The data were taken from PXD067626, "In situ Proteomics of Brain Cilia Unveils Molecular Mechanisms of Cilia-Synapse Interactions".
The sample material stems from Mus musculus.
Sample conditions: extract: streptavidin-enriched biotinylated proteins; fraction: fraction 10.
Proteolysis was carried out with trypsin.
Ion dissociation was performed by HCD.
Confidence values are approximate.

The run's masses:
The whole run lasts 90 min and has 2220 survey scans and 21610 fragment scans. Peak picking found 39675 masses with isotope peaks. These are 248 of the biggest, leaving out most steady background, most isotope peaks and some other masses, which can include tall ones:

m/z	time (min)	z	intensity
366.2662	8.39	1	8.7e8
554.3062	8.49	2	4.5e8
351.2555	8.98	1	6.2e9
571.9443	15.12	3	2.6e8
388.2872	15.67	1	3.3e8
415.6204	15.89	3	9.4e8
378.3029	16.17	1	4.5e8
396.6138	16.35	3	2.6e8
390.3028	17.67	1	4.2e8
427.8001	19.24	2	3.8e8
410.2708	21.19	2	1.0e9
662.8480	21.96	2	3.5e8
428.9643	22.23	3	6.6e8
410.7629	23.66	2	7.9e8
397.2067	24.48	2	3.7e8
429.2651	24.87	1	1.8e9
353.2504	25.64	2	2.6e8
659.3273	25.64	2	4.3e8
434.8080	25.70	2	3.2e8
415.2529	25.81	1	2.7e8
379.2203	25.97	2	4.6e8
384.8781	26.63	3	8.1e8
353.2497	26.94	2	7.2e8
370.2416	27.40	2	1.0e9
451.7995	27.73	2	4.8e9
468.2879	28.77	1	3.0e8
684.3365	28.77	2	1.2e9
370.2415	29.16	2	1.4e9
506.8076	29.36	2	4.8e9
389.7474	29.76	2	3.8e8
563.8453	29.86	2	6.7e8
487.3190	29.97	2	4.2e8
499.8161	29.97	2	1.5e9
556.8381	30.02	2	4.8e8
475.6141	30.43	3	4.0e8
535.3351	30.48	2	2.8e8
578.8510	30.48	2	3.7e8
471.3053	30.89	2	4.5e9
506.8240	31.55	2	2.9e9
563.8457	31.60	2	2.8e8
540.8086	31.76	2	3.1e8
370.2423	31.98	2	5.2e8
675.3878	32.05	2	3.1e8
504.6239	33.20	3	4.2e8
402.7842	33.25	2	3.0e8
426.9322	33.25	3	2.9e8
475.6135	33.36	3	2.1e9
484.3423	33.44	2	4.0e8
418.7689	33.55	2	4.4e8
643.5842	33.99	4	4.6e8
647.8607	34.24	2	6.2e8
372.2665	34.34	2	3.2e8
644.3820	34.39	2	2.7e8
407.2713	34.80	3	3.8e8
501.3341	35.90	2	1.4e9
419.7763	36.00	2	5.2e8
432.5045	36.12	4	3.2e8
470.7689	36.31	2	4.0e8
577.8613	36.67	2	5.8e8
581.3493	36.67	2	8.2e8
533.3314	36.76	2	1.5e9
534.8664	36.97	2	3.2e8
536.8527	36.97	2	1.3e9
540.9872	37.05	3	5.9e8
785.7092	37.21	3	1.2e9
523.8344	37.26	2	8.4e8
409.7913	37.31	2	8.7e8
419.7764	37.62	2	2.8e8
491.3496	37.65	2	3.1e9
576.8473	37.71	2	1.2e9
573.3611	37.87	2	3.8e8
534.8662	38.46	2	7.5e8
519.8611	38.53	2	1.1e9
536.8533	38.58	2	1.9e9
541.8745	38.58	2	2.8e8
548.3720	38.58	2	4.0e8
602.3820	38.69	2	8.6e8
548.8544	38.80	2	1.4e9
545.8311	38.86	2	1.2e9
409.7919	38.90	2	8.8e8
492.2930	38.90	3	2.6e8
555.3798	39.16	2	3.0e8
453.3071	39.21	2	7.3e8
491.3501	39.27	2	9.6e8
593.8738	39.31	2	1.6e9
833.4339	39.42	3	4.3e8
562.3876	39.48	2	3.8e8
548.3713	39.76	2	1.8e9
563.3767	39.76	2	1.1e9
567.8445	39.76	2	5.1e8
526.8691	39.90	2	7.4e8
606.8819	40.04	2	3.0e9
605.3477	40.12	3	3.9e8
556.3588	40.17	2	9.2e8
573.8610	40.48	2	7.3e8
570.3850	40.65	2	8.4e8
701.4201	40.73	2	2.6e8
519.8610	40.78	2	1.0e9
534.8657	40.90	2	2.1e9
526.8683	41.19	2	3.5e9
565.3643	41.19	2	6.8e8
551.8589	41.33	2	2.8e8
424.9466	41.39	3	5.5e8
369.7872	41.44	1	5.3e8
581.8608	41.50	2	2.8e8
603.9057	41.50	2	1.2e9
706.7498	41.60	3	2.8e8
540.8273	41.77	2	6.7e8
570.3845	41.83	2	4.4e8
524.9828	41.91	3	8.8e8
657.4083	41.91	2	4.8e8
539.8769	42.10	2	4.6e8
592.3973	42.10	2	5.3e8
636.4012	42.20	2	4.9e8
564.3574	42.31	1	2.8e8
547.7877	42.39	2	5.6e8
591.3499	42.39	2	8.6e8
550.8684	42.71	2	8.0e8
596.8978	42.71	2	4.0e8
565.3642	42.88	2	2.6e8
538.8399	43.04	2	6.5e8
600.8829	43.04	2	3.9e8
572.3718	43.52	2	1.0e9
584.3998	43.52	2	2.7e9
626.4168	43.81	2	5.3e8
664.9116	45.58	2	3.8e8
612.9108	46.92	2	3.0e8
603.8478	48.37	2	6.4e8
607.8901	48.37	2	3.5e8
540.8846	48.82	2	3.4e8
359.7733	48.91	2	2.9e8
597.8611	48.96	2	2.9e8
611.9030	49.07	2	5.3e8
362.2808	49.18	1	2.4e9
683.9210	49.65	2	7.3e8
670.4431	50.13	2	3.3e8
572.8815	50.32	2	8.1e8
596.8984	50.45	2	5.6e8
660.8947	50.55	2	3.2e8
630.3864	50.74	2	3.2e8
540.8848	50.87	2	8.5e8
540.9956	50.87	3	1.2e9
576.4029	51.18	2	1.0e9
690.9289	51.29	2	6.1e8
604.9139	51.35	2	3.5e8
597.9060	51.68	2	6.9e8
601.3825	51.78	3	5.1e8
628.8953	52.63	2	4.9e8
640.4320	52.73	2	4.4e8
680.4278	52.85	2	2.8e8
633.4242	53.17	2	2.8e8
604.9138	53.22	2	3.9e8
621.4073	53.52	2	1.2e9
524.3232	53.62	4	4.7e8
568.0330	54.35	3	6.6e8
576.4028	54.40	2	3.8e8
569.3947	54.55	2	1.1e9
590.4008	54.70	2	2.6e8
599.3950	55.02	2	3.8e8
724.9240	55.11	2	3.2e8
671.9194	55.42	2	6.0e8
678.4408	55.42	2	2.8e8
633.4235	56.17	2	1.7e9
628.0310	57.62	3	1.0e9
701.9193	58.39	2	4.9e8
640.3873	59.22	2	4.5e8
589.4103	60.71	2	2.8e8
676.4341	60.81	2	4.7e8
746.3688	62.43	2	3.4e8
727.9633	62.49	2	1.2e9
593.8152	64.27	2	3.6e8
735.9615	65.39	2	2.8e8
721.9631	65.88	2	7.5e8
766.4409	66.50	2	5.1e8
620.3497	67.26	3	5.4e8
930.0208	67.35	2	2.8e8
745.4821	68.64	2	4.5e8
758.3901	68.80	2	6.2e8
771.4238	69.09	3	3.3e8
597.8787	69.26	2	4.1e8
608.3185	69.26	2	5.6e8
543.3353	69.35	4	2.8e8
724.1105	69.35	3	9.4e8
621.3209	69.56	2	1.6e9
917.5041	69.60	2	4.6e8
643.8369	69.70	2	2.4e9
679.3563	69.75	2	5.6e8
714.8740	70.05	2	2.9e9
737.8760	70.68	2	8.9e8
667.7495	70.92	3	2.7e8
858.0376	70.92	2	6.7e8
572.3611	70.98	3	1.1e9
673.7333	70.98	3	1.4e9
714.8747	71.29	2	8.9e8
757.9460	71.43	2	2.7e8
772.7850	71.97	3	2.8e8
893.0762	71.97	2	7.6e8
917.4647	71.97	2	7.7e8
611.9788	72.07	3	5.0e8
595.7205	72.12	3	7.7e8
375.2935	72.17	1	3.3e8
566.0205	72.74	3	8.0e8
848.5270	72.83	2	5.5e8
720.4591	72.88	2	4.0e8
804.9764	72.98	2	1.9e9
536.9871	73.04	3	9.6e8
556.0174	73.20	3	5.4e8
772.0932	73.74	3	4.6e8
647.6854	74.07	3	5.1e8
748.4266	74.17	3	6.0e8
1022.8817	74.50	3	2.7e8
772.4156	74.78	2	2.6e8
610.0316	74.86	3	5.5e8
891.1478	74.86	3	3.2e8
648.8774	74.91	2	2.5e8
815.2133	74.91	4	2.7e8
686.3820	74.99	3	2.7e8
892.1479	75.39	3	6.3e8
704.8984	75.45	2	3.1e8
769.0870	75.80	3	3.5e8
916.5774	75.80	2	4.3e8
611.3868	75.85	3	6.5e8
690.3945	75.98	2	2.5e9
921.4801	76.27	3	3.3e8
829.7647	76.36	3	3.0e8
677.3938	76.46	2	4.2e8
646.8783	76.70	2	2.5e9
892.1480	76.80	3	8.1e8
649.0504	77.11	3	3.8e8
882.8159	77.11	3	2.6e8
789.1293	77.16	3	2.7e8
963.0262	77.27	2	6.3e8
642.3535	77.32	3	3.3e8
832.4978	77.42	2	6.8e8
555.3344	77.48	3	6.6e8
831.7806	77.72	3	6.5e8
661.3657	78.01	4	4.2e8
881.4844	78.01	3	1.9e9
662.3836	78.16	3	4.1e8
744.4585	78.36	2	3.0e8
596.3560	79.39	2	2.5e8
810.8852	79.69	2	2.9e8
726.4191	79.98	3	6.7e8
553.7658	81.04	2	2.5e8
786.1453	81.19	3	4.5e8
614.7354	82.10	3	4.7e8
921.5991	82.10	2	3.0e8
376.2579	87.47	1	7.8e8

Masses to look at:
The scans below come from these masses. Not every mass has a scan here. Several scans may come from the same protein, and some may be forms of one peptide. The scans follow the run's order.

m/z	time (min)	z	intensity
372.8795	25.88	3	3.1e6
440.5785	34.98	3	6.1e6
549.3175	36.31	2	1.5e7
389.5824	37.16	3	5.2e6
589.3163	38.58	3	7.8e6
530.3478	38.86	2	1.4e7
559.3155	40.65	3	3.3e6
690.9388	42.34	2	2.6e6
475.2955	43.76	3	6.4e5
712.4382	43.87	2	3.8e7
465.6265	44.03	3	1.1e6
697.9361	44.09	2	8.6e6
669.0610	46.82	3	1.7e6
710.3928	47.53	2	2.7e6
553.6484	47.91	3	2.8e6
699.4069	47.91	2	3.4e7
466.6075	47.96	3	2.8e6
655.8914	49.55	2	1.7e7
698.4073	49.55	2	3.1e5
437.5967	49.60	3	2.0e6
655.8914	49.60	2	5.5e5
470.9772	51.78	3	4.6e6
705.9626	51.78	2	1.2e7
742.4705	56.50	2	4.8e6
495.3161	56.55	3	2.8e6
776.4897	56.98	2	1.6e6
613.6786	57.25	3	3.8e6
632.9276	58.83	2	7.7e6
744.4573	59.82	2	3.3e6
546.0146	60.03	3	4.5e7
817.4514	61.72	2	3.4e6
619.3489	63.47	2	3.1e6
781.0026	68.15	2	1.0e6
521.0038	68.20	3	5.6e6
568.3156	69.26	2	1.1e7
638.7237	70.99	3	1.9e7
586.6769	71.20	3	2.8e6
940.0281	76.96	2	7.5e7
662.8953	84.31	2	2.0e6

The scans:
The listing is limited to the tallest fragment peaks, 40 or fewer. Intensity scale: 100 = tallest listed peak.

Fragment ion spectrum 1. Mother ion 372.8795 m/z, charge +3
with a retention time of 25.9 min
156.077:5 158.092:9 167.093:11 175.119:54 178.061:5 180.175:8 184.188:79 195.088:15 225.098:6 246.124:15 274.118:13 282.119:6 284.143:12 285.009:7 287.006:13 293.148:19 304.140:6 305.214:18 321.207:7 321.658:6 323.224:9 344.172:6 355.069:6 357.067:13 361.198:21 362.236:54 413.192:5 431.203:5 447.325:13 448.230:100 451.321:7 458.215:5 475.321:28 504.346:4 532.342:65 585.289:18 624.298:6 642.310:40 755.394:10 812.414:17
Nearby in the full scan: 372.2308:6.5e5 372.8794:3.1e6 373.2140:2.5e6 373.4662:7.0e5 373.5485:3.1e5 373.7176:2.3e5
Rank 1: [TMTpro]-GLGHSWR 99%
Ions assigned: 158.092 (y1-NH3), 167.093 (int(GH-CO)), 175.119 (y1), 195.088 (int(GH)), 225.098 (int(HS)), 246.124 (int(SW-CO)), 274.118 (int(SW)), 282.119 (int(GHS)), 284.143 (y4-H2O(2+)), 293.148 (y4(2+)), 305.214 (tag ion), 321.658 (y5(2+)), 344.172 (y2-NH3), 361.198 (y2), 362.236 (b1), 431.203 (y3-NH3), 447.325 (a2), 448.230 (y3), 475.321 (b2), 504.346 (a3), 532.342 (b3), 585.289 (y4), 624.298 (y5-H2O), 642.310 (y5), 755.394 (y6)

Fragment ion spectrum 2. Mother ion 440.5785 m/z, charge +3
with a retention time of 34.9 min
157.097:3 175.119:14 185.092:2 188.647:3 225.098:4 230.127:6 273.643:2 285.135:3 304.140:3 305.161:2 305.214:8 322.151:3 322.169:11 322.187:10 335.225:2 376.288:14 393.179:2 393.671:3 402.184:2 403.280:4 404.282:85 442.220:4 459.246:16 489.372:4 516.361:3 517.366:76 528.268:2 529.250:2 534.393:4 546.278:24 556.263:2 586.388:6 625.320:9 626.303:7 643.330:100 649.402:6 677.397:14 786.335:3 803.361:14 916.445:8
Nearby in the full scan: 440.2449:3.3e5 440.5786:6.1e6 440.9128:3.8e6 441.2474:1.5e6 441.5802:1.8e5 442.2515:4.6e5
Rank 1: [TMTpro]-VLC[Carbamidomethyl]PSHFR 99%
Ions assigned: 157.097 (int(PS-CO)), 175.119 (y1), 185.092 (int(PS)), 225.098 (int(SH)), 230.127 (y3(2+)), 273.643 (y4(2+)), 285.135 (int(HF)), 304.140 (int(PSH-H2O)), 305.161 (y2-NH3), 305.214 (tag ion), 322.151 (int(PSH)), 322.169 (y5(2+)), 322.187 (y2), 376.288 (a1), 393.179 (y6-H2O(2+)), 393.671 (y6-NH3(2+)), 402.184 (y6(2+)), 404.282 (b1), 442.220 (y3-NH3), 459.246 (y3), 489.372 (a2), 517.366 (b2), 528.268 (y4-H2O), 529.250 (y4-NH3), 546.278 (y4), 625.320 (y5-H2O), 626.303 (y5-NH3), 643.330 (y5), 649.402 (a3), 677.397 (b3), 786.335 (y6-NH3), 803.361 (y6), 916.445 (y7)

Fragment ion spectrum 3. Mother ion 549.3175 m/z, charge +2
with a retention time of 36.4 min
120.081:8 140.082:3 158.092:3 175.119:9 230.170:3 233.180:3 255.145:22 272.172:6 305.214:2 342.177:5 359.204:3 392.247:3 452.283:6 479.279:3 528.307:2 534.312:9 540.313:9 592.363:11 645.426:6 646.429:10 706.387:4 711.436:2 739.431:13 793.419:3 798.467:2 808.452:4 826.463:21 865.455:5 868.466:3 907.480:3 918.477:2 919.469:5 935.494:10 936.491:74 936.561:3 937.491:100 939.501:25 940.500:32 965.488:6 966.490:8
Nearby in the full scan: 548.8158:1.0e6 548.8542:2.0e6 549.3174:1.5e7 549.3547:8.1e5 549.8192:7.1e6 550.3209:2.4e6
Rank 1: [TMTpro]-SSLFSPR 99%
Ions assigned: 120.081 (F immonium), 158.092 (y1-NH3), 175.119 (y1), 255.145 (y2-NH3), 272.172 (y2), 305.214 (tag ion), 342.177 (y3-NH3), 359.204 (y3), 392.247 (b1), 479.279 (b2), 540.313 (p-H2O(2+)), 592.363 (b3), 706.387 (y6), 711.436 (a4), 739.431 (b4), 798.467 (a5), 808.452 (b5-H2O), 826.463 (b5)

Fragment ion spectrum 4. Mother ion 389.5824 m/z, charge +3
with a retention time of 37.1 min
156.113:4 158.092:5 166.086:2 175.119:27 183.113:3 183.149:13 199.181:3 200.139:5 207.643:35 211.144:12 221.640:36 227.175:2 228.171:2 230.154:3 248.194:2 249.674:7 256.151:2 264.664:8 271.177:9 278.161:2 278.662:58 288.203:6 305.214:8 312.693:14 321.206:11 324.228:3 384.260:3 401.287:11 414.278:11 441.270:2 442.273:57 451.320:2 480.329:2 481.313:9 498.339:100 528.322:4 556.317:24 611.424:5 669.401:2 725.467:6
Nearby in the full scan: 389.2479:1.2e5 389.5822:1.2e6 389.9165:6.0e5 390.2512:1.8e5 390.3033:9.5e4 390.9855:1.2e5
Rank 1: [TMTpro]-HNIPLLR 99%
Ions assigned: 158.092 (y1-NH3), 175.119 (y1), 183.149 (int(IP-CO)), 199.181 (int(LL-CO)), 211.144 (int(IP)), 221.640 (b1(2+)), 227.175 (int(LL)), 249.674 (y4(2+)), 271.177 (y2-NH3), 278.662 (b2(2+)), 288.203 (y2), 305.214 (tag ion), 324.228 (int(IPL)), 384.260 (y3-NH3), 401.287 (y3), 414.278 (a1), 442.273 (b1), 480.329 (y4-H2O), 481.313 (y4-NH3), 498.339 (y4), 528.322 (a2), 556.317 (b2), 611.424 (y5), 669.401 (b3), 725.467 (y6)

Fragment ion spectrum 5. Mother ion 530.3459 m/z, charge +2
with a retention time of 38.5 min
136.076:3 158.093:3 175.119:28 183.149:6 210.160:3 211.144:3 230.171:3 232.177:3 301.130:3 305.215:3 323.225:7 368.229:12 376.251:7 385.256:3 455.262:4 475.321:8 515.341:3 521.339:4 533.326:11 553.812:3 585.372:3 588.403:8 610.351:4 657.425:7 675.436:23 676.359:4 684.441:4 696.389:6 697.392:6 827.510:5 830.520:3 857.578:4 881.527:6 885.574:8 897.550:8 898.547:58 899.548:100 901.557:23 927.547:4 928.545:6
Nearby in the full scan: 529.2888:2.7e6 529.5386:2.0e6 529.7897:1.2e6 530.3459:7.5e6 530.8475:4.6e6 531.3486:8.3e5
Rank 1: [TMTpro]-AVLSPIR 95%
Ions assigned: 158.093 (y1-NH3), 175.119 (y1), 305.215 (tag ion), 368.229 (y3-NH3), 376.251 (b1), 385.256 (y3), 455.262 (y4-NH3), 475.321 (b2), 521.339 (p-H2O(2+)), 585.372 (y5), 588.403 (b3), 657.425 (b4-H2O), 675.436 (b4), 684.441 (y6), 857.578 (a6), 885.574 (b6)

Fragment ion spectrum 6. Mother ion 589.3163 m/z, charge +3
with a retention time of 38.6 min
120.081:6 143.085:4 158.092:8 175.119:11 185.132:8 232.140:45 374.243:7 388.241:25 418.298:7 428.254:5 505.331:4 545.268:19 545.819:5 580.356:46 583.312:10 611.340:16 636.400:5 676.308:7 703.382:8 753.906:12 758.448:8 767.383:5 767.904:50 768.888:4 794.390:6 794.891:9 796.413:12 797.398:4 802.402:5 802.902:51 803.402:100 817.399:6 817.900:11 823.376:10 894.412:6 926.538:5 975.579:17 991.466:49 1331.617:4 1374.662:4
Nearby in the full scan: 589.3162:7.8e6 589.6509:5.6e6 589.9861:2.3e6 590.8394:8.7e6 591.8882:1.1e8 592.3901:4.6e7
Rank 1: [TMTpro]-LSNRPAFMPSEGR 99%
Ions assigned: 120.081 (F immonium), 158.092 (y1-NH3), 175.119 (y1), 232.140 (y2), 388.241 (b4(2+)), 418.298 (b1), 428.254 (b5-NH3(2+)), 505.331 (b2), 545.268 (y5), 545.819 (b7(2+)), 583.312 (p-H2O(3+)), 611.340 (b8(2+)), 676.308 (y6), 703.382 (b10(2+)), 758.448 (b4-NH3), 767.904 (b11(2+)), 796.413 (b12(2+)), 823.376 (y7), 894.412 (y8), 926.538 (b6-NH3), 991.466 (y9), 1331.617 (y12-NH3)

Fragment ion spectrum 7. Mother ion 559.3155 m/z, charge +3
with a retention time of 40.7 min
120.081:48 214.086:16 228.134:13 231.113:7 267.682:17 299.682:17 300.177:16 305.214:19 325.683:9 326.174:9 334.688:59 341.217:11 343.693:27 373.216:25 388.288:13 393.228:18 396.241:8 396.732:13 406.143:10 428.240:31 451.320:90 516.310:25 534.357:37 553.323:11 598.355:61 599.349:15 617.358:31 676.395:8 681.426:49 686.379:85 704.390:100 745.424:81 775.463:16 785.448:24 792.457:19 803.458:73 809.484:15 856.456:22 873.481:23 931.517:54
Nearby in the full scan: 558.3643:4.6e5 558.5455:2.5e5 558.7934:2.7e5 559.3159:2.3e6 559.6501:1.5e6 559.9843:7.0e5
Rank 1: [TMTpro]-PNTSVQFM[Oxidation]K[TMTpro] 99%
Ions assigned: 120.081 (F immonium), 228.134 (int(VQ)), 267.682 (y2-CH4SO(2+)), 299.682 (y2(2+)), 305.214 (tag ion), 341.217 (y3-CH4SO(2+)), 373.216 (y3(2+)), 451.320 (y1), 516.310 (b2), 534.357 (y2-CH4SO), 598.355 (y2), 599.349 (b3-H2O), 617.358 (b3), 676.395 (a4), 681.426 (y3-CH4SO), 686.379 (b4-H2O), 704.390 (b4), 745.424 (y3), 775.463 (a5), 785.448 (b5-H2O), 803.458 (b5), 809.484 (y4-CH4SO), 856.456 (y4-NH3), 873.481 (y4), 931.517 (b6)

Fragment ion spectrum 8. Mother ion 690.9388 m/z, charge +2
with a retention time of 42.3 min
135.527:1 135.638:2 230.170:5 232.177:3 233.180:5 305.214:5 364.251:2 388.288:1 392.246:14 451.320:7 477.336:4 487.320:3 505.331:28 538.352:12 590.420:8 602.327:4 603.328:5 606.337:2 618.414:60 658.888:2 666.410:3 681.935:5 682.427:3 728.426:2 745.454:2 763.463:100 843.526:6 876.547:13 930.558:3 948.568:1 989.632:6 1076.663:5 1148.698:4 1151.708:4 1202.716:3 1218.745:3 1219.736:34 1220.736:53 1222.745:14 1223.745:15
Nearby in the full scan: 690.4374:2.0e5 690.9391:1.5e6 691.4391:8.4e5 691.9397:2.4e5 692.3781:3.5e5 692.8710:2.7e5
Rank 1: [TMTpro]-SLLPQSK[TMTpro] 99%
Ions assigned: 305.214 (tag ion), 364.251 (a1), 392.246 (b1), 451.320 (y1), 477.336 (a2), 487.320 (b2-H2O), 505.331 (b2), 538.352 (y2), 590.420 (a3), 618.414 (b3), 666.410 (y3), 681.935 (p-H2O(2+)), 682.427 (p-NH3(2+)), 745.454 (y4-H2O), 763.463 (y4), 843.526 (b5), 876.547 (y5), 930.558 (b6), 989.632 (y6)

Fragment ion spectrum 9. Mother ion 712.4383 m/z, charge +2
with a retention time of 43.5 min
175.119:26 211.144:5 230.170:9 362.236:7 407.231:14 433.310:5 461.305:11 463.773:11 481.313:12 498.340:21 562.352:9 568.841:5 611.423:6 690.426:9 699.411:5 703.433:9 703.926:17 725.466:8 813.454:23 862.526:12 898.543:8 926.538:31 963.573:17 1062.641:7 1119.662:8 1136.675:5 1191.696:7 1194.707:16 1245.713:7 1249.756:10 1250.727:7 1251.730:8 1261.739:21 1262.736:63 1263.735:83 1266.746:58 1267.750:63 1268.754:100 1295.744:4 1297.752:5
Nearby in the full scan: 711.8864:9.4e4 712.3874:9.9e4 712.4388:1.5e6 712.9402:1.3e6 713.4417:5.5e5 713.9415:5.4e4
Relative to scan 4, the neutral mass is about 257.14 Da heavier. Shared peaks include that scan's y1, y4, y5 and y6. Shifted by that mass, divided by the ion's charge: scan 4's b1 to 699.411 (b4 here), b2 to 813.454 (b5 here), b2(2+) to 407.231 (b5(2+) here), b3 to 926.538 (b6 here).
Rank 1: [TMTpro]-GVTHNIPLLR 99%
Ions assigned: 175.119 (y1), 362.236 (b1), 407.231 (b5(2+)), 433.310 (a2), 461.305 (b2), 463.773 (b6(2+)), 481.313 (y4-NH3), 498.340 (y4), 562.352 (b3), 568.841 (b8(2+)), 611.423 (y5), 699.411 (b4), 703.433 (p-H2O(2+)), 703.926 (p-NH3(2+)), 725.466 (y6), 813.454 (b5), 862.526 (y7), 898.543 (a6), 926.538 (b6), 963.573 (y8), 1062.641 (y9), 1136.675 (b8), 1249.756 (b9)

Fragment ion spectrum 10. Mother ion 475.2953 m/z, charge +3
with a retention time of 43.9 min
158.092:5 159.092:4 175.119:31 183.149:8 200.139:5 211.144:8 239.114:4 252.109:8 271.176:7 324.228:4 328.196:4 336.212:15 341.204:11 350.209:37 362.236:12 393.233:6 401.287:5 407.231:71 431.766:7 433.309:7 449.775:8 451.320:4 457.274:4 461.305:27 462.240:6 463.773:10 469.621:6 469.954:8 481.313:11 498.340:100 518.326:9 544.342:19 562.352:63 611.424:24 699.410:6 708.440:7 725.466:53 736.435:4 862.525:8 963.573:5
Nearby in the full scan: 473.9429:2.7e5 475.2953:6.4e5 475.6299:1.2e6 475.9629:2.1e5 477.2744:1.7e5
The same neutral mass as scan 9, at another charge and at about the same time. Recurring here: scan 9's b5(2+), b6(2+), y1, y4, y5, y6, y7 and y8.
Rank 1: [TMTpro]-GVTHNIPLLR 99%
Ions assigned: 158.092 (y1-NH3), 175.119 (y1), 183.149 (int(IP-CO)), 211.144 (int(IP)), 239.114 (int(TH)), 252.109 (int(HN)), 271.176 (y2-NH3), 324.228 (int(IPL)), 341.204 (b4-H2O(2+)), 350.209 (b4(2+)), 362.236 (b1), 401.287 (y3), 407.231 (b5(2+)), 431.766 (y7(2+)), 433.309 (a2), 461.305 (b2), 463.773 (b6(2+)), 469.621 (p-NH3(3+)), 469.954 (p-NH3(3+) iso1), 481.313 (y4-NH3), 498.340 (y4), 544.342 (b3-H2O), 562.352 (b3), 611.424 (y5), 699.410 (b4), 708.440 (y6-NH3), 725.466 (y6), 862.525 (y7), 963.573 (y8)

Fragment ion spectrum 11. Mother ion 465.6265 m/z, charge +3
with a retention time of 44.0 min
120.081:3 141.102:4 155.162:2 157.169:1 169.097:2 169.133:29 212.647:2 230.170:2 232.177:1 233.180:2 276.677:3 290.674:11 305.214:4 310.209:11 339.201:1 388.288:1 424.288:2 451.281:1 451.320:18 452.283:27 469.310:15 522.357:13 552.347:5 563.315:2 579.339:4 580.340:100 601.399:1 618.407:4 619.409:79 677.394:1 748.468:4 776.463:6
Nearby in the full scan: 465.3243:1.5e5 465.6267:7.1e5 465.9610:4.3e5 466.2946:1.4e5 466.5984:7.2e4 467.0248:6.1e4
Rank 1: [TMTpro]-FQPVPAK[TMTpro] 99%
Ions assigned: 120.081 (F immonium), 141.102 (int(PA-CO)), 169.097 (int(PA)), 305.214 (tag ion), 310.209 (y3(2+)), 424.288 (a1), 451.320 (y1), 452.283 (b1), 522.357 (y2), 552.347 (a2), 563.315 (b2-NH3), 580.340 (b2), 601.399 (y3-H2O), 619.409 (y3), 677.394 (b3), 748.468 (a4), 776.463 (b4)

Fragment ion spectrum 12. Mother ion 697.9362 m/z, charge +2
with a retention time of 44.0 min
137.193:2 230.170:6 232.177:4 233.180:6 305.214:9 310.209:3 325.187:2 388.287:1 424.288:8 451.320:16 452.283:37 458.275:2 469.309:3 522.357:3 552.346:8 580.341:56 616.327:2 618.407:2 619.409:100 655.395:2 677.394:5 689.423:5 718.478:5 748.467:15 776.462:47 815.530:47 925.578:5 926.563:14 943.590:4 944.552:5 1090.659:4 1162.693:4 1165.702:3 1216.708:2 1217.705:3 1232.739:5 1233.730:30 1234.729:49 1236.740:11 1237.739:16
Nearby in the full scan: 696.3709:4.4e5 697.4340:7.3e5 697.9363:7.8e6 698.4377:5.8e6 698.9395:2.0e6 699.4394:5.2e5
Same neutral mass as scan 11, at another charge and at about the same time. The peaks in common include scan 11's b1, b2, b3, b4, y1, y2 and y3.
Rank 1: [TMTpro]-FQPVPAK[TMTpro] 99%
Ions assigned: 305.214 (tag ion), 325.187 (int(QPV)), 424.288 (a1), 451.320 (y1), 452.283 (b1), 522.357 (y2), 552.346 (a2), 580.341 (b2), 619.409 (y3), 677.394 (b3), 689.423 (p-NH3(2+)), 718.478 (y4), 748.467 (a4), 776.462 (b4), 815.530 (y5), 926.563 (y6-NH3), 943.590 (y6), 944.552 (b6)

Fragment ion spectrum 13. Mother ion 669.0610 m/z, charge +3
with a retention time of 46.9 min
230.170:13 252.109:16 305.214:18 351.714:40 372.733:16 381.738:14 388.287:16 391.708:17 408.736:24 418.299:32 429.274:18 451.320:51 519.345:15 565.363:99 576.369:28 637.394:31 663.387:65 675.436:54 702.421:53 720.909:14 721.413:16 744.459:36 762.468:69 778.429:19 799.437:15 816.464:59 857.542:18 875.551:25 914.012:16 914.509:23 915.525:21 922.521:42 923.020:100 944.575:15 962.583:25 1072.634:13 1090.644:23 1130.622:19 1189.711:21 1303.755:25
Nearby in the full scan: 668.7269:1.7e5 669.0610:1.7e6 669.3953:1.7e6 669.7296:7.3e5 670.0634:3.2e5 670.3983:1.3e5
Rank 1: [TMTpro]-LTGVSISQVNHNK[TMTpro] 99%
Ions assigned: 252.109 (int(NH)), 305.214 (tag ion), 351.714 (y3(2+)), 408.736 (y4(2+)), 418.299 (b1), 451.320 (y1), 519.345 (b2), 565.363 (y2), 576.369 (b3), 663.387 (p-NH3(3+)), 675.436 (b4), 702.421 (y3), 720.909 (b11(2+)), 721.413 (b11(2+) iso1), 744.459 (b5-H2O), 762.468 (b5), 799.437 (y4-NH3), 816.464 (y4), 857.542 (b6-H2O), 875.551 (b6), 915.525 (y5), 944.575 (b7-H2O), 962.583 (b7), 1072.634 (b8-H2O), 1090.644 (b8), 1130.622 (y7), 1189.711 (b9), 1303.755 (b10)

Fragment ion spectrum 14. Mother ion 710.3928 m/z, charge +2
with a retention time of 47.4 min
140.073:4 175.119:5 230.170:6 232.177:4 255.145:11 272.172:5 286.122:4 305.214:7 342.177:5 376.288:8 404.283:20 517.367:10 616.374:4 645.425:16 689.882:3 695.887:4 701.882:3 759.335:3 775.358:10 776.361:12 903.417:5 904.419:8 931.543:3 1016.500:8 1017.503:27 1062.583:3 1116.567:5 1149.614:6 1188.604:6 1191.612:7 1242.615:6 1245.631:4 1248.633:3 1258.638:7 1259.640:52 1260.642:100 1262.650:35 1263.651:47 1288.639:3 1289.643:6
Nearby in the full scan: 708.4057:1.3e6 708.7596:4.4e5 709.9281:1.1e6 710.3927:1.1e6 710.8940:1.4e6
Rank 1: [TMTpro]-VIQPMGMSPR 99%
Ions assigned: 175.119 (y1), 255.145 (y2-NH3), 272.172 (y2), 286.122 (int(PMG)), 305.214 (tag ion), 342.177 (y3-NH3), 376.288 (a1), 404.283 (b1), 517.367 (b2), 645.425 (b3), 701.882 (p-NH3(2+)), 775.358 (y7), 903.417 (y8), 1016.500 (y9)

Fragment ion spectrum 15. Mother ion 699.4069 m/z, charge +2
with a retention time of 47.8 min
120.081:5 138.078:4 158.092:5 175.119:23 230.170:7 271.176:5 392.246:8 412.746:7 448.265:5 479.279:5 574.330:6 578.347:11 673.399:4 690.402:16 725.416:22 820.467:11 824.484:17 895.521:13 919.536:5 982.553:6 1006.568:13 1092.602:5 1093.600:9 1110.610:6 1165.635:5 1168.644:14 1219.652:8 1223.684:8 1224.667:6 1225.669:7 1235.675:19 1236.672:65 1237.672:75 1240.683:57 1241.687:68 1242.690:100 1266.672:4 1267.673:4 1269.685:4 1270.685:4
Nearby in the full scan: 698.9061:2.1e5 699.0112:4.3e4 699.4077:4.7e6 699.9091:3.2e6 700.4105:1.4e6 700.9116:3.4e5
Rank 1: [TMTpro]-SSVFVASQLR 99%
Ions assigned: 120.081 (F immonium), 158.092 (y1-NH3), 175.119 (y1), 271.176 (y2-NH3), 392.246 (b1), 479.279 (b2), 574.330 (y5), 578.347 (b3), 673.399 (y6), 690.402 (p-H2O(2+)), 725.416 (b4), 820.467 (y7), 824.484 (b5), 895.521 (b6), 919.536 (y8), 982.553 (b7), 1006.568 (y9), 1092.602 (b8-H2O), 1110.610 (b8), 1223.684 (b9)

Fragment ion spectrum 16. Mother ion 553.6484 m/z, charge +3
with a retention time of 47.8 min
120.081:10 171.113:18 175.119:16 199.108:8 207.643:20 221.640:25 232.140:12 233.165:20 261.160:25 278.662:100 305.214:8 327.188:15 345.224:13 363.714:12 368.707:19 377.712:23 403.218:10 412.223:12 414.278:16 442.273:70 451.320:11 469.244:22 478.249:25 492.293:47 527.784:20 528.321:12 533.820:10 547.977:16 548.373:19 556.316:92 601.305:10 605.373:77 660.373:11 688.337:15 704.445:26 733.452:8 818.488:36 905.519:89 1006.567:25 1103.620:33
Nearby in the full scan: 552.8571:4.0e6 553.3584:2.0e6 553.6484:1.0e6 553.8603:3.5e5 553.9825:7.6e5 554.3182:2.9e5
Rank 1: [TMTpro]-HNPTSNVLFLGR 99%
Ions assigned: 120.081 (F immonium), 171.113 (int(LG)), 175.119 (y1), 199.108 (int(PT)), 221.640 (b1(2+)), 232.140 (y2), 233.165 (int(LF-CO)), 261.160 (int(LF)), 278.662 (b2(2+)), 305.214 (tag ion), 327.188 (b3(2+)), 345.224 (y3), 368.707 (b4-H2O(2+)), 377.712 (b4(2+)), 412.223 (b5-H2O(2+)), 414.278 (a1), 442.273 (b1), 469.244 (b6-H2O(2+)), 478.249 (b6(2+)), 492.293 (y4), 527.784 (b7(2+)), 528.321 (a2), 547.977 (p-NH3(3+)), 556.316 (b2), 605.373 (y5), 704.445 (y6), 818.488 (y7), 905.519 (y8), 1006.567 (y9), 1103.620 (y10)

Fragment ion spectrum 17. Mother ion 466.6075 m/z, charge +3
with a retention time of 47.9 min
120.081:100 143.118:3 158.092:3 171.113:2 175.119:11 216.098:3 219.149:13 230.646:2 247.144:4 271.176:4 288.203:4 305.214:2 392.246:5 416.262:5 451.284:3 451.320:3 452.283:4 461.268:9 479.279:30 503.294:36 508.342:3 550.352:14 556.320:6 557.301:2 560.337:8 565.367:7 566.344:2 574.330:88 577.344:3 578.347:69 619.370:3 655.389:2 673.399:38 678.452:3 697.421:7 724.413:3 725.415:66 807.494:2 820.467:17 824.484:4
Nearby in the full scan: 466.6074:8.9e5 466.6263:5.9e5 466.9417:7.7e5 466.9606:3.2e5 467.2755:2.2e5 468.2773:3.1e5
The same neutral mass as scan 15, in a different charge state and at about the same time. Shared peaks include that scan's b2, b3, b4, b5, y1, y5, y6 and y7.
Rank 1: [TMTpro]-SSVFVASQLR 99%
Ions assigned: 120.081 (F immonium), 143.118 (int(VA-CO)), 158.092 (y1-NH3), 171.113 (int(VA)), 175.119 (y1), 216.098 (int(SQ)), 219.149 (int(VF-CO)), 247.144 (int(VF)), 271.176 (y2-NH3), 288.203 (y2), 305.214 (tag ion), 392.246 (b1), 416.262 (y3), 451.284 (a2), 461.268 (b2-H2O), 479.279 (b2), 503.294 (y4), 550.352 (a3), 556.320 (y5-H2O), 557.301 (y5-NH3), 560.337 (b3-H2O), 574.330 (y5), 578.347 (b3), 655.389 (y6-H2O), 673.399 (y6), 697.421 (a4), 725.415 (b4), 820.467 (y7), 824.484 (b5)

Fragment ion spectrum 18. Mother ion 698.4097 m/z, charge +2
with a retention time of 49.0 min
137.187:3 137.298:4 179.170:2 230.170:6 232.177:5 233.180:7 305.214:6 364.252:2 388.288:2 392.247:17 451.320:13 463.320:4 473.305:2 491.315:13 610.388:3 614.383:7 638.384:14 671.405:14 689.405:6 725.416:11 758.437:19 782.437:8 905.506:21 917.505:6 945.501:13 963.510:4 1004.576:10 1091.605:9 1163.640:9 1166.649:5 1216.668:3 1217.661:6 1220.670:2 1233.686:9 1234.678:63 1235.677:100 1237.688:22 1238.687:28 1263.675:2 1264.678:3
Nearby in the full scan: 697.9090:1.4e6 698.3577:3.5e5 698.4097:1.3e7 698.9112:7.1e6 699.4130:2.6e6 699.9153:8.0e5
Rank 1: [TMTpro]-SVFSGYK[TMTpro] 99%
Ions assigned: 305.214 (tag ion), 364.252 (a1), 392.247 (b1), 451.320 (y1), 463.320 (a2), 473.305 (b2-H2O), 491.315 (b2), 610.388 (a3), 614.383 (y2), 638.384 (b3), 671.405 (y3), 689.405 (p-H2O(2+)), 725.416 (b4), 758.437 (y4), 782.437 (b5), 905.506 (y5), 917.505 (a6), 945.501 (b6), 1004.576 (y6)

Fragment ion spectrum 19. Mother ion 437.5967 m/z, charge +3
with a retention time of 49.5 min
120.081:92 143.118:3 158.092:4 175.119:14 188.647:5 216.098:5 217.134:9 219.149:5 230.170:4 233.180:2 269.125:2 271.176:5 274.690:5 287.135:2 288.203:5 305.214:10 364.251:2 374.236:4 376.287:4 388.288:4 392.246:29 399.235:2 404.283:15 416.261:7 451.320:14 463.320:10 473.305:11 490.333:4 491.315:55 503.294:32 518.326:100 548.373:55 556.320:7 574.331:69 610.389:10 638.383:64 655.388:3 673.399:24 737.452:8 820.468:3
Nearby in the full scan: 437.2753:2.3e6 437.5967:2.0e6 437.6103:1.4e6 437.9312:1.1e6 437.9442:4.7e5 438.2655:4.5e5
Against scan 15, this peptide measures about 87.03 Da lighter. The peaks in common include scan 15's b1, y1, y5, y6 and y7. Moved by the same mass: scan 15's b3 to 491.315 (b2 here), b4 to 638.383 (b3 here), b5 to 737.452 (b4 here).
Rank 1: [TMTpro]-SVFVASQLR 99%
Ions assigned: 120.081 (F immonium), 158.092 (y1-NH3), 175.119 (y1), 216.098 (int(SQ)), 269.125 (int(ASQ-H2O)), 271.176 (y2-NH3), 287.135 (int(ASQ)), 288.203 (y2), 305.214 (tag ion), 364.251 (a1), 392.246 (b1), 399.235 (y3-NH3), 416.261 (y3), 463.320 (a2), 473.305 (b2-H2O), 491.315 (b2), 503.294 (y4), 556.320 (y5-H2O), 574.331 (y5), 610.389 (a3), 638.383 (b3), 655.388 (y6-H2O), 673.399 (y6), 737.452 (b4), 820.468 (y7)

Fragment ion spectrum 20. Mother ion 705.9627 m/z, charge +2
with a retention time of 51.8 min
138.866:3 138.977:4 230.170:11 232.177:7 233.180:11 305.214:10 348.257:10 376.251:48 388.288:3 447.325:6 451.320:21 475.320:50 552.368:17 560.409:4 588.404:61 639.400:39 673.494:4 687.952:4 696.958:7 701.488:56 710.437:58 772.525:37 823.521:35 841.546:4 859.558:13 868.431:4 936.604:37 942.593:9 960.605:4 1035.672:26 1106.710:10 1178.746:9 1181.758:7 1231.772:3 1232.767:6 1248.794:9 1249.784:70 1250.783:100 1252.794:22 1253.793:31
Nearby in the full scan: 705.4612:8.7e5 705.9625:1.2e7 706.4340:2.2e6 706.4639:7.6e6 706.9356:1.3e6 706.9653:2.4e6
Rank 1: [TMTpro]-AVLIASTK[TMTpro] 99%
Ions assigned: 305.214 (tag ion), 348.257 (a1), 376.251 (b1), 447.325 (a2), 451.320 (y1), 475.320 (b2), 552.368 (y2), 560.409 (a3), 588.404 (b3), 639.400 (y3), 673.494 (a4), 696.958 (p-H2O(2+)), 701.488 (b4), 710.437 (y4), 772.525 (b5), 823.521 (y5), 841.546 (b6-H2O), 859.558 (b6), 936.604 (y6), 942.593 (b7-H2O), 960.605 (b7), 1035.672 (y7)

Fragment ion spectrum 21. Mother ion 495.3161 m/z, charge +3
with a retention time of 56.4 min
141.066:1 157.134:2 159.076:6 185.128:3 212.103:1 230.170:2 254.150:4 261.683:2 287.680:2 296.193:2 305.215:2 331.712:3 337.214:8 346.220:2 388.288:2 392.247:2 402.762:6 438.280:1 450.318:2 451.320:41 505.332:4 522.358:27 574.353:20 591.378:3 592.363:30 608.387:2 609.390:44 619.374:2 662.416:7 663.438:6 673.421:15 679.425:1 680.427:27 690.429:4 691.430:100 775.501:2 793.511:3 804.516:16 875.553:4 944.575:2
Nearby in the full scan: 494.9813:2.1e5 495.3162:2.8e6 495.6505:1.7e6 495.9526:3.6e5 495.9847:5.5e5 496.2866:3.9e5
Rank 1: [TMTpro]-SLSVIASAK[TMTpro] 99%
Ions assigned: 141.066 (int(AS-H2O)), 157.134 (int(IA-CO)), 159.076 (int(AS)), 185.128 (int(IA)), 261.683 (y2(2+)), 296.193 (y3-H2O(2+)), 305.215 (tag ion), 331.712 (y4-H2O(2+)), 392.247 (b1), 438.280 (y6-NH3(2+)), 451.320 (y1), 505.332 (b2), 522.358 (y2), 574.353 (b3-H2O), 591.378 (y3-H2O), 592.363 (b3), 609.390 (y3), 662.416 (y4-H2O), 663.438 (a4), 673.421 (b4-H2O), 680.427 (y4), 691.430 (b4), 775.501 (y5-H2O), 793.511 (y5), 804.516 (b5), 875.553 (b6), 944.575 (b7-H2O)

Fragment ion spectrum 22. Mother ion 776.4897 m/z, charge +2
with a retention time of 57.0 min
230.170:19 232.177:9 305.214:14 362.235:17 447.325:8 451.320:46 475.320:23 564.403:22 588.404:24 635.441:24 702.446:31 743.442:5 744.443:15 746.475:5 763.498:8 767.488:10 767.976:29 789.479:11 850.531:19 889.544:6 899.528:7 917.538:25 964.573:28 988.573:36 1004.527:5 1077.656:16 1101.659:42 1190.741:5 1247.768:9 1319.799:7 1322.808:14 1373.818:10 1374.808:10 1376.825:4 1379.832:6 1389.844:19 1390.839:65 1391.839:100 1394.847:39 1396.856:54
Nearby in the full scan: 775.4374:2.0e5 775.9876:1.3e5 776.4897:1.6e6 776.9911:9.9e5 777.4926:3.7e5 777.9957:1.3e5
Rank 1: [TMTpro]-GLLNSQALK[TMTpro] 99%
Ions assigned: 305.214 (tag ion), 362.235 (b1), 447.325 (a2), 451.320 (y1), 475.320 (b2), 564.403 (y2), 588.404 (b3), 635.441 (y3), 702.446 (b4), 746.475 (y4-NH3), 763.498 (y4), 767.488 (p-H2O(2+)), 767.976 (p-NH3(2+)), 789.479 (b5), 850.531 (y5), 889.544 (a6), 899.528 (b6-H2O), 917.538 (b6), 964.573 (y6), 988.573 (b7), 1077.656 (y7), 1101.659 (b8), 1190.741 (y8)

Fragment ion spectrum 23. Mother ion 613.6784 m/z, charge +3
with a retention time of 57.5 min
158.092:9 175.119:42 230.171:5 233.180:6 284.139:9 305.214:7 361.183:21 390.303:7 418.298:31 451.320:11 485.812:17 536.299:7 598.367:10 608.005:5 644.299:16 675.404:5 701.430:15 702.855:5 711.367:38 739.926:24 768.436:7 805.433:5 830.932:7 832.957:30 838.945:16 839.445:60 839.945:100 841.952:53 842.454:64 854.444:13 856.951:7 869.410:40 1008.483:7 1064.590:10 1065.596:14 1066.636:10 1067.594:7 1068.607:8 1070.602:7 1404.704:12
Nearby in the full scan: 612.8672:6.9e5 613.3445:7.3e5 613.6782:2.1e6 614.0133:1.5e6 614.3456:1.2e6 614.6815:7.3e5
Rank 1: [TMTpro]-LPWIRPQPGEGER 99%
Ions assigned: 158.092 (y1-NH3), 175.119 (y1), 284.139 (int(PW)), 305.214 (tag ion), 361.183 (y3), 390.303 (a1), 418.298 (b1), 485.812 (b5(2+)), 598.367 (b7(2+)), 608.005 (p-NH3(3+)), 644.299 (y6), 675.404 (b9(2+)), 701.430 (b3), 702.855 (y12-NH3(2+)), 711.367 (y12(2+)), 739.926 (b10(2+)), 768.436 (b11(2+)), 832.957 (b12(2+)), 869.410 (y8), 1008.483 (y9-NH3), 1404.704 (y12-NH3)

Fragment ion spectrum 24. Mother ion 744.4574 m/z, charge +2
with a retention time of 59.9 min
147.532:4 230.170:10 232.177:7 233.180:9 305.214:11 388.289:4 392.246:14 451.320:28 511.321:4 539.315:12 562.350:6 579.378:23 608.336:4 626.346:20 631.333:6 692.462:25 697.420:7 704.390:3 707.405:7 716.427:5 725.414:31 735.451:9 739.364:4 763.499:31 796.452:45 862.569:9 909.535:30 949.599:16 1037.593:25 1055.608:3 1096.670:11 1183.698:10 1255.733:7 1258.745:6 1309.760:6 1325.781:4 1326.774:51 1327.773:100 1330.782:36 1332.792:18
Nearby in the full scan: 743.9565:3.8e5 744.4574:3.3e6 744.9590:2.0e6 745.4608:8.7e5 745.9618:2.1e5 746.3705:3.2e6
Rank 1: [TMTpro]-SFSVALQK[TMTpro] 99%
Ions assigned: 305.214 (tag ion), 392.246 (b1), 451.320 (y1), 511.321 (a2), 539.315 (b2), 562.350 (y2-NH3), 579.378 (y2), 608.336 (b3-H2O), 626.346 (b3), 692.462 (y3), 697.420 (a4), 707.405 (b4-H2O), 725.414 (b4), 735.451 (p-H2O(2+)), 763.499 (y4), 796.452 (b5), 862.569 (y5), 909.535 (b6), 949.599 (y6), 1037.593 (b7), 1096.670 (y7)

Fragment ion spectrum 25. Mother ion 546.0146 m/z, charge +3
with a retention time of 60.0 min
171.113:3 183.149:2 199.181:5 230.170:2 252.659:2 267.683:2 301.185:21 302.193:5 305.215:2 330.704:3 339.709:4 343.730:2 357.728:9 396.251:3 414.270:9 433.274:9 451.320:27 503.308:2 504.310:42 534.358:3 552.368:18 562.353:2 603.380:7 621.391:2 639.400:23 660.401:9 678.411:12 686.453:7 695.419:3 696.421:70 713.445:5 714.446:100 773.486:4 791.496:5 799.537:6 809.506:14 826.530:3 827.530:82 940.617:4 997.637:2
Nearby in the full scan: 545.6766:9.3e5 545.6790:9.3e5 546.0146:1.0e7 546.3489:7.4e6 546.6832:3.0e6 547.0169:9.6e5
Rank 1: [TMTpro]-QAPLLIGSTK[TMTpro] 99%
Ions assigned: 171.113 (int(IG)), 267.683 (y2-H2O(2+)), 305.215 (tag ion), 339.709 (y4-H2O(2+)), 396.251 (y5-H2O(2+)), 433.274 (b1), 451.320 (y1), 504.310 (b2), 534.358 (y2-H2O), 552.368 (y2), 621.391 (y3-H2O), 639.400 (y3), 678.411 (y4-H2O), 686.453 (a4), 696.421 (y4), 714.446 (b4), 791.496 (y5-H2O), 799.537 (a5), 809.506 (y5), 827.530 (b5), 940.617 (b6), 997.637 (b7)

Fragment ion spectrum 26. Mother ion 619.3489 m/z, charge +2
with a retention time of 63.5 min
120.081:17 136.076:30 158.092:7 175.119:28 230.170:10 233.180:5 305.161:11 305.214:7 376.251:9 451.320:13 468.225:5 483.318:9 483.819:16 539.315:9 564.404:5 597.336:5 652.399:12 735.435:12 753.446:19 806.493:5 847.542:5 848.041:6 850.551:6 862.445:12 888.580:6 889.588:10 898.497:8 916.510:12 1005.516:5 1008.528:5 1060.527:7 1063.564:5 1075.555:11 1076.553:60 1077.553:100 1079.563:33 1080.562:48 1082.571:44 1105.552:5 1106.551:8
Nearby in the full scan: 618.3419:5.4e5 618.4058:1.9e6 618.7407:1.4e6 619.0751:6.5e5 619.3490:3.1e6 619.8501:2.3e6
Rank 1: [TMTpro]-AYLTYFR 99%
Ions assigned: 120.081 (F immonium), 136.076 (Y immonium), 158.092 (y1-NH3), 175.119 (y1), 305.161 (y2-NH3), 305.214 (tag ion), 376.251 (b1), 468.225 (y3-NH3), 539.315 (b2), 652.399 (b3), 735.435 (b4-H2O), 753.446 (b4), 862.445 (y6), 898.497 (b5-H2O), 916.510 (b5)

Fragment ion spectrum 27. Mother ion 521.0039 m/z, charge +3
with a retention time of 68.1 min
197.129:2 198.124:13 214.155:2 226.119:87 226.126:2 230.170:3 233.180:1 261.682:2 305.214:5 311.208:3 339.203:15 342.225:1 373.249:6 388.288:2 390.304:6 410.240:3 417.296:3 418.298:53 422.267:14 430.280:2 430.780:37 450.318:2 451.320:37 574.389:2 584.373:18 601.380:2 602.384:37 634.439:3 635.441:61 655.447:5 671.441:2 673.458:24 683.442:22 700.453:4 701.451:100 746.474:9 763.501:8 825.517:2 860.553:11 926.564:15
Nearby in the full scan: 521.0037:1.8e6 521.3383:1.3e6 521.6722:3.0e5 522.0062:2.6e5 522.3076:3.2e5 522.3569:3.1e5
Rank 1: [TMTpro]-LPSVPQIAK[TMTpro] 99%
Ions assigned: 197.129 (int(VP)), 198.124 (int(PQ-CO)), 226.119 (int(PQ)), 261.682 (y2(2+)), 305.214 (tag ion), 339.203 (int(PQI)), 390.304 (a1), 410.240 (int(PQIA)), 418.298 (b1), 422.267 (y5-NH3(2+)), 430.780 (y5(2+)), 451.320 (y1), 574.389 (a3), 584.373 (b3-H2O), 602.384 (b3), 635.441 (y3), 673.458 (a4), 683.442 (b4-H2O), 701.451 (b4), 746.474 (y4-NH3), 763.501 (y4), 860.553 (y5), 926.564 (b6)

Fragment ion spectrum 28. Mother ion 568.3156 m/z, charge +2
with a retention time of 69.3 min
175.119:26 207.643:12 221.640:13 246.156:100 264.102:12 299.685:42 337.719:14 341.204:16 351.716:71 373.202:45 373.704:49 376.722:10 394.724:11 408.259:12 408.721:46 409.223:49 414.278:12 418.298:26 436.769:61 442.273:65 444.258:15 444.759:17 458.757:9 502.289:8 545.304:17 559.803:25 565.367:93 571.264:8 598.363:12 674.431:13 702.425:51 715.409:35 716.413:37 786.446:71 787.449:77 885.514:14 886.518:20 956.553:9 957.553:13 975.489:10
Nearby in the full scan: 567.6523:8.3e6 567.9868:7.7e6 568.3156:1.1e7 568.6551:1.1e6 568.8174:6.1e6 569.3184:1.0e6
Rank 1: [TMTpro]-LFHLGMN 98%
Ions assigned: 264.102 (y2), 408.259 (b4(2+)), 418.298 (b1), 436.769 (b5(2+)), 502.289 (b6(2+)), 559.803 (p-NH3(2+)), 565.367 (b2), 571.264 (y5), 674.431 (a3), 702.425 (b3)

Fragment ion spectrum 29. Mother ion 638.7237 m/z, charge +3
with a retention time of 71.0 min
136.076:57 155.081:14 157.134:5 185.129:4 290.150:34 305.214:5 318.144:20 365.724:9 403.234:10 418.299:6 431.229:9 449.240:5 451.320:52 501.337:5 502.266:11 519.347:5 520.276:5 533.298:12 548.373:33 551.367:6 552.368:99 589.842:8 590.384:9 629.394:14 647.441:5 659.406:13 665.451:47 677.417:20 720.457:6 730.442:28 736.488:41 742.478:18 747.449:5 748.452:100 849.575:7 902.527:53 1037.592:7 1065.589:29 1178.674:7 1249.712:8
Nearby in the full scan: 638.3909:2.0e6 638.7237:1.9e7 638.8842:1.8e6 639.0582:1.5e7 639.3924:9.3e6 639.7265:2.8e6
Rank 1: [TMTpro]-LTASAPGYLAITK[TMTpro] 99%
Ions assigned: 136.076 (Y immonium), 155.081 (int(PG)), 157.134 (int(LA-CO)), 185.129 (int(LA)), 305.214 (tag ion), 318.144 (int(PGY)), 418.299 (b1), 431.229 (int(PGYL)), 451.320 (y1), 501.337 (b2-H2O), 502.266 (int(PGYLA)), 519.347 (b2), 552.368 (y2), 590.384 (b3), 647.441 (y3-H2O), 659.406 (b4-H2O), 665.451 (y3), 677.417 (b4), 720.457 (a5), 730.442 (b5-H2O), 736.488 (y4), 748.452 (b5), 849.575 (y5), 902.527 (b7), 1037.592 (a8), 1065.589 (b8), 1178.674 (b9), 1249.712 (b10)

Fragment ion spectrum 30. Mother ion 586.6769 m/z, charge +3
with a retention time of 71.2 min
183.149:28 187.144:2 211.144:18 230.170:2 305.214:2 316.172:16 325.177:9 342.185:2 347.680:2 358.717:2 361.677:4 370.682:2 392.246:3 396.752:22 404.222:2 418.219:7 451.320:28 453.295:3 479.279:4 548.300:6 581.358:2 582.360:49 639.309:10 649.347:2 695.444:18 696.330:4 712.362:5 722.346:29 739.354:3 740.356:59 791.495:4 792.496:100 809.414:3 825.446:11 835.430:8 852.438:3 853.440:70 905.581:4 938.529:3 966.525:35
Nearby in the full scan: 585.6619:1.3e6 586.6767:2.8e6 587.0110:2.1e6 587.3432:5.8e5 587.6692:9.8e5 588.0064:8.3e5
Rank 1: [TMTpro]-SSC[Carbamidomethyl]TIIPLMK[TMTpro] 99%
Ions assigned: 183.149 (int(IP-CO)), 211.144 (int(IP)), 305.214 (tag ion), 342.185 (int(PLM)), 392.246 (b1), 396.752 (y4(2+)), 451.320 (y1), 453.295 (y5(2+)), 479.279 (b2), 582.360 (y2), 639.309 (b3), 695.444 (y3), 712.362 (a4), 722.346 (b4-H2O), 740.356 (b4), 792.496 (y4), 825.446 (a5), 835.430 (b5-H2O), 853.440 (b5), 905.581 (y5), 938.529 (a6), 966.525 (b6)

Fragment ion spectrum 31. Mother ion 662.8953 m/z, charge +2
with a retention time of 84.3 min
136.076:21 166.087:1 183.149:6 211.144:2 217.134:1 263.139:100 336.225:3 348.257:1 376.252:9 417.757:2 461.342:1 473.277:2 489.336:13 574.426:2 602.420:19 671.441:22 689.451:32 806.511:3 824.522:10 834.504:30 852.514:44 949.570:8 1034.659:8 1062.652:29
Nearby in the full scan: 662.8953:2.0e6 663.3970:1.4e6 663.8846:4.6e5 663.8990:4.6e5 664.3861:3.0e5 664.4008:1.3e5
Rank 1: [TMTpro]-ALLSYPLPF 99%
Ions assigned: 136.076 (Y immonium), 166.087 (y1), 183.149 (int(PL-CO)), 211.144 (int(PL)), 263.139 (y2), 348.257 (a1), 376.252 (b1), 461.342 (a2), 473.277 (y4), 489.336 (b2), 574.426 (a3), 602.420 (b3), 671.441 (b4-H2O), 689.451 (b4), 824.522 (a5), 834.504 (b5-H2O), 852.514 (b5), 949.570 (b6), 1034.659 (a7), 1062.652 (b7)

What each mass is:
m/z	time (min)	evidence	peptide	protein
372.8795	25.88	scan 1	[TMTpro]-GLGHSWR	Gpr158
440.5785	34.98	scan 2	[TMTpro]-VLC[Carbamidomethyl]PSHFR	Actr10
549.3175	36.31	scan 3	[TMTpro]-SSLFSPR	Mical3
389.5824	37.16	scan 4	[TMTpro]-HNIPLLR	Pcca (or a close relative)
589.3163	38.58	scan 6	[TMTpro]-LSNRPAFMPSEGR	Actn4 (or a close relative)
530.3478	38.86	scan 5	[TMTpro]-AVLSPIR	Mical3
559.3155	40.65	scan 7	[TMTpro]-PNTSVQFM[Oxidation]K[TMTpro]	Fasn
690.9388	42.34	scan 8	[TMTpro]-SLLPQSK[TMTpro]	Wdr91
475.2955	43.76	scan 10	[TMTpro]-GVTHNIPLLR	Pcca
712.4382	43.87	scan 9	[TMTpro]-GVTHNIPLLR	Pcca
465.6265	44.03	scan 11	[TMTpro]-FQPVPAK[TMTpro]	Mical3
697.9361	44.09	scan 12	[TMTpro]-FQPVPAK[TMTpro]	Mical3
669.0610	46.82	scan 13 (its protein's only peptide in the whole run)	[TMTpro]-LTGVSISQVNHNK[TMTpro]	Flot1 (rests on one peptide)
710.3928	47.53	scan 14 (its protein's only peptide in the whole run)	[TMTpro]-VIQPMGMSPR	Ric8a (rests on one peptide)
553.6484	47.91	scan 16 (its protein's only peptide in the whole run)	[TMTpro]-HNPTSNVLFLGR	Serpinb1a (rests on one peptide)
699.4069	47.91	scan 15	[TMTpro]-SSVFVASQLR	Pcca
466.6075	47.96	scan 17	[TMTpro]-SSVFVASQLR	Pcca
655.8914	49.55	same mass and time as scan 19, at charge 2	[TMTpro]-SVFVASQLR	Pcca
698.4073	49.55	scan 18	[TMTpro]-SVFSGYK[TMTpro]	Mical3
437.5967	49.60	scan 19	[TMTpro]-SVFVASQLR	Pcca
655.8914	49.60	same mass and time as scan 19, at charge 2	[TMTpro]-SVFVASQLR	Pcca
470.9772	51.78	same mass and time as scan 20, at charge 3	[TMTpro]-AVLIASTK[TMTpro]	Mical3
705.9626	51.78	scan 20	[TMTpro]-AVLIASTK[TMTpro]	Mical3
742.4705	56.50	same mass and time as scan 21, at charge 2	[TMTpro]-SLSVIASAK[TMTpro]	Gpr158
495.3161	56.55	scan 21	[TMTpro]-SLSVIASAK[TMTpro]	Gpr158
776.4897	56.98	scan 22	[TMTpro]-GLLNSQALK[TMTpro]	Fasn
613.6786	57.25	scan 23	[TMTpro]-LPWIRPQPGEGER	Acot11
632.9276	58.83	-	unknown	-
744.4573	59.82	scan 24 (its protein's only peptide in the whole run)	[TMTpro]-SFSVALQK[TMTpro]	Exoc6 (rests on one peptide)
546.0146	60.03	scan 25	[TMTpro]-QAPLLIGSTK[TMTpro]	Fasn
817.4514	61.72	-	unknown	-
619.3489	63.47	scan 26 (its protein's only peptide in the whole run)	[TMTpro]-AYLTYFR	Pcmtd1 (rests on one peptide)
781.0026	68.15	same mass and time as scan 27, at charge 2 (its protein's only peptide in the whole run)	[TMTpro]-LPSVPQIAK[TMTpro]	Rap1gap2 (rests on one peptide)
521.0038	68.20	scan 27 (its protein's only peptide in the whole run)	[TMTpro]-LPSVPQIAK[TMTpro]	Rap1gap2 (rests on one peptide)
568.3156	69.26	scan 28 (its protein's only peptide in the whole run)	[TMTpro]-LFHLGMN	Sqor (rests on one peptide)
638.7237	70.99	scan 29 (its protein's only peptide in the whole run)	[TMTpro]-LTASAPGYLAITK[TMTpro]	Cpe (rests on one peptide)
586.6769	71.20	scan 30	[TMTpro]-SSC[Carbamidomethyl]TIIPLMK[TMTpro]	Fasn
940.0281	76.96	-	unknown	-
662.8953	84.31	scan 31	[TMTpro]-ALLSYPLPF	Slc32a1

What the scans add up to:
- Scans 1 and 21: 2 peptides of Metabotropic glycine receptor (Gpr158, Q8C419). These scans cover residues 245-251 and 902-910 of its 1200 residues.
- Scans 3, 5, 11, 12, 18 and 20: 5 peptides of [F-actin]-monooxygenase MICAL3 (Mical3, Q8CJ19). These scans cover residues 641-648, 1213-1219, 1280-1286, 1691-1697 and 1733-1739 of its 1993 residues.
- Scans 4, 9, 10, 15, 17 and 19: 4 peptides of Propionyl-CoA carboxylase alpha chain, mitochondrial (Pcca, Q91ZA3). These scans cover residues 473-482 and 526-535 of its 724 residues. 1 of the peptides could also come from a close relative.
- Scans 7, 22, 25 and 30: 4 peptides of Fatty acid synthase (Fasn, P19096). These scans cover residues 194-202, 317-326, 777-786 and 1212-1220 of its 2504 residues.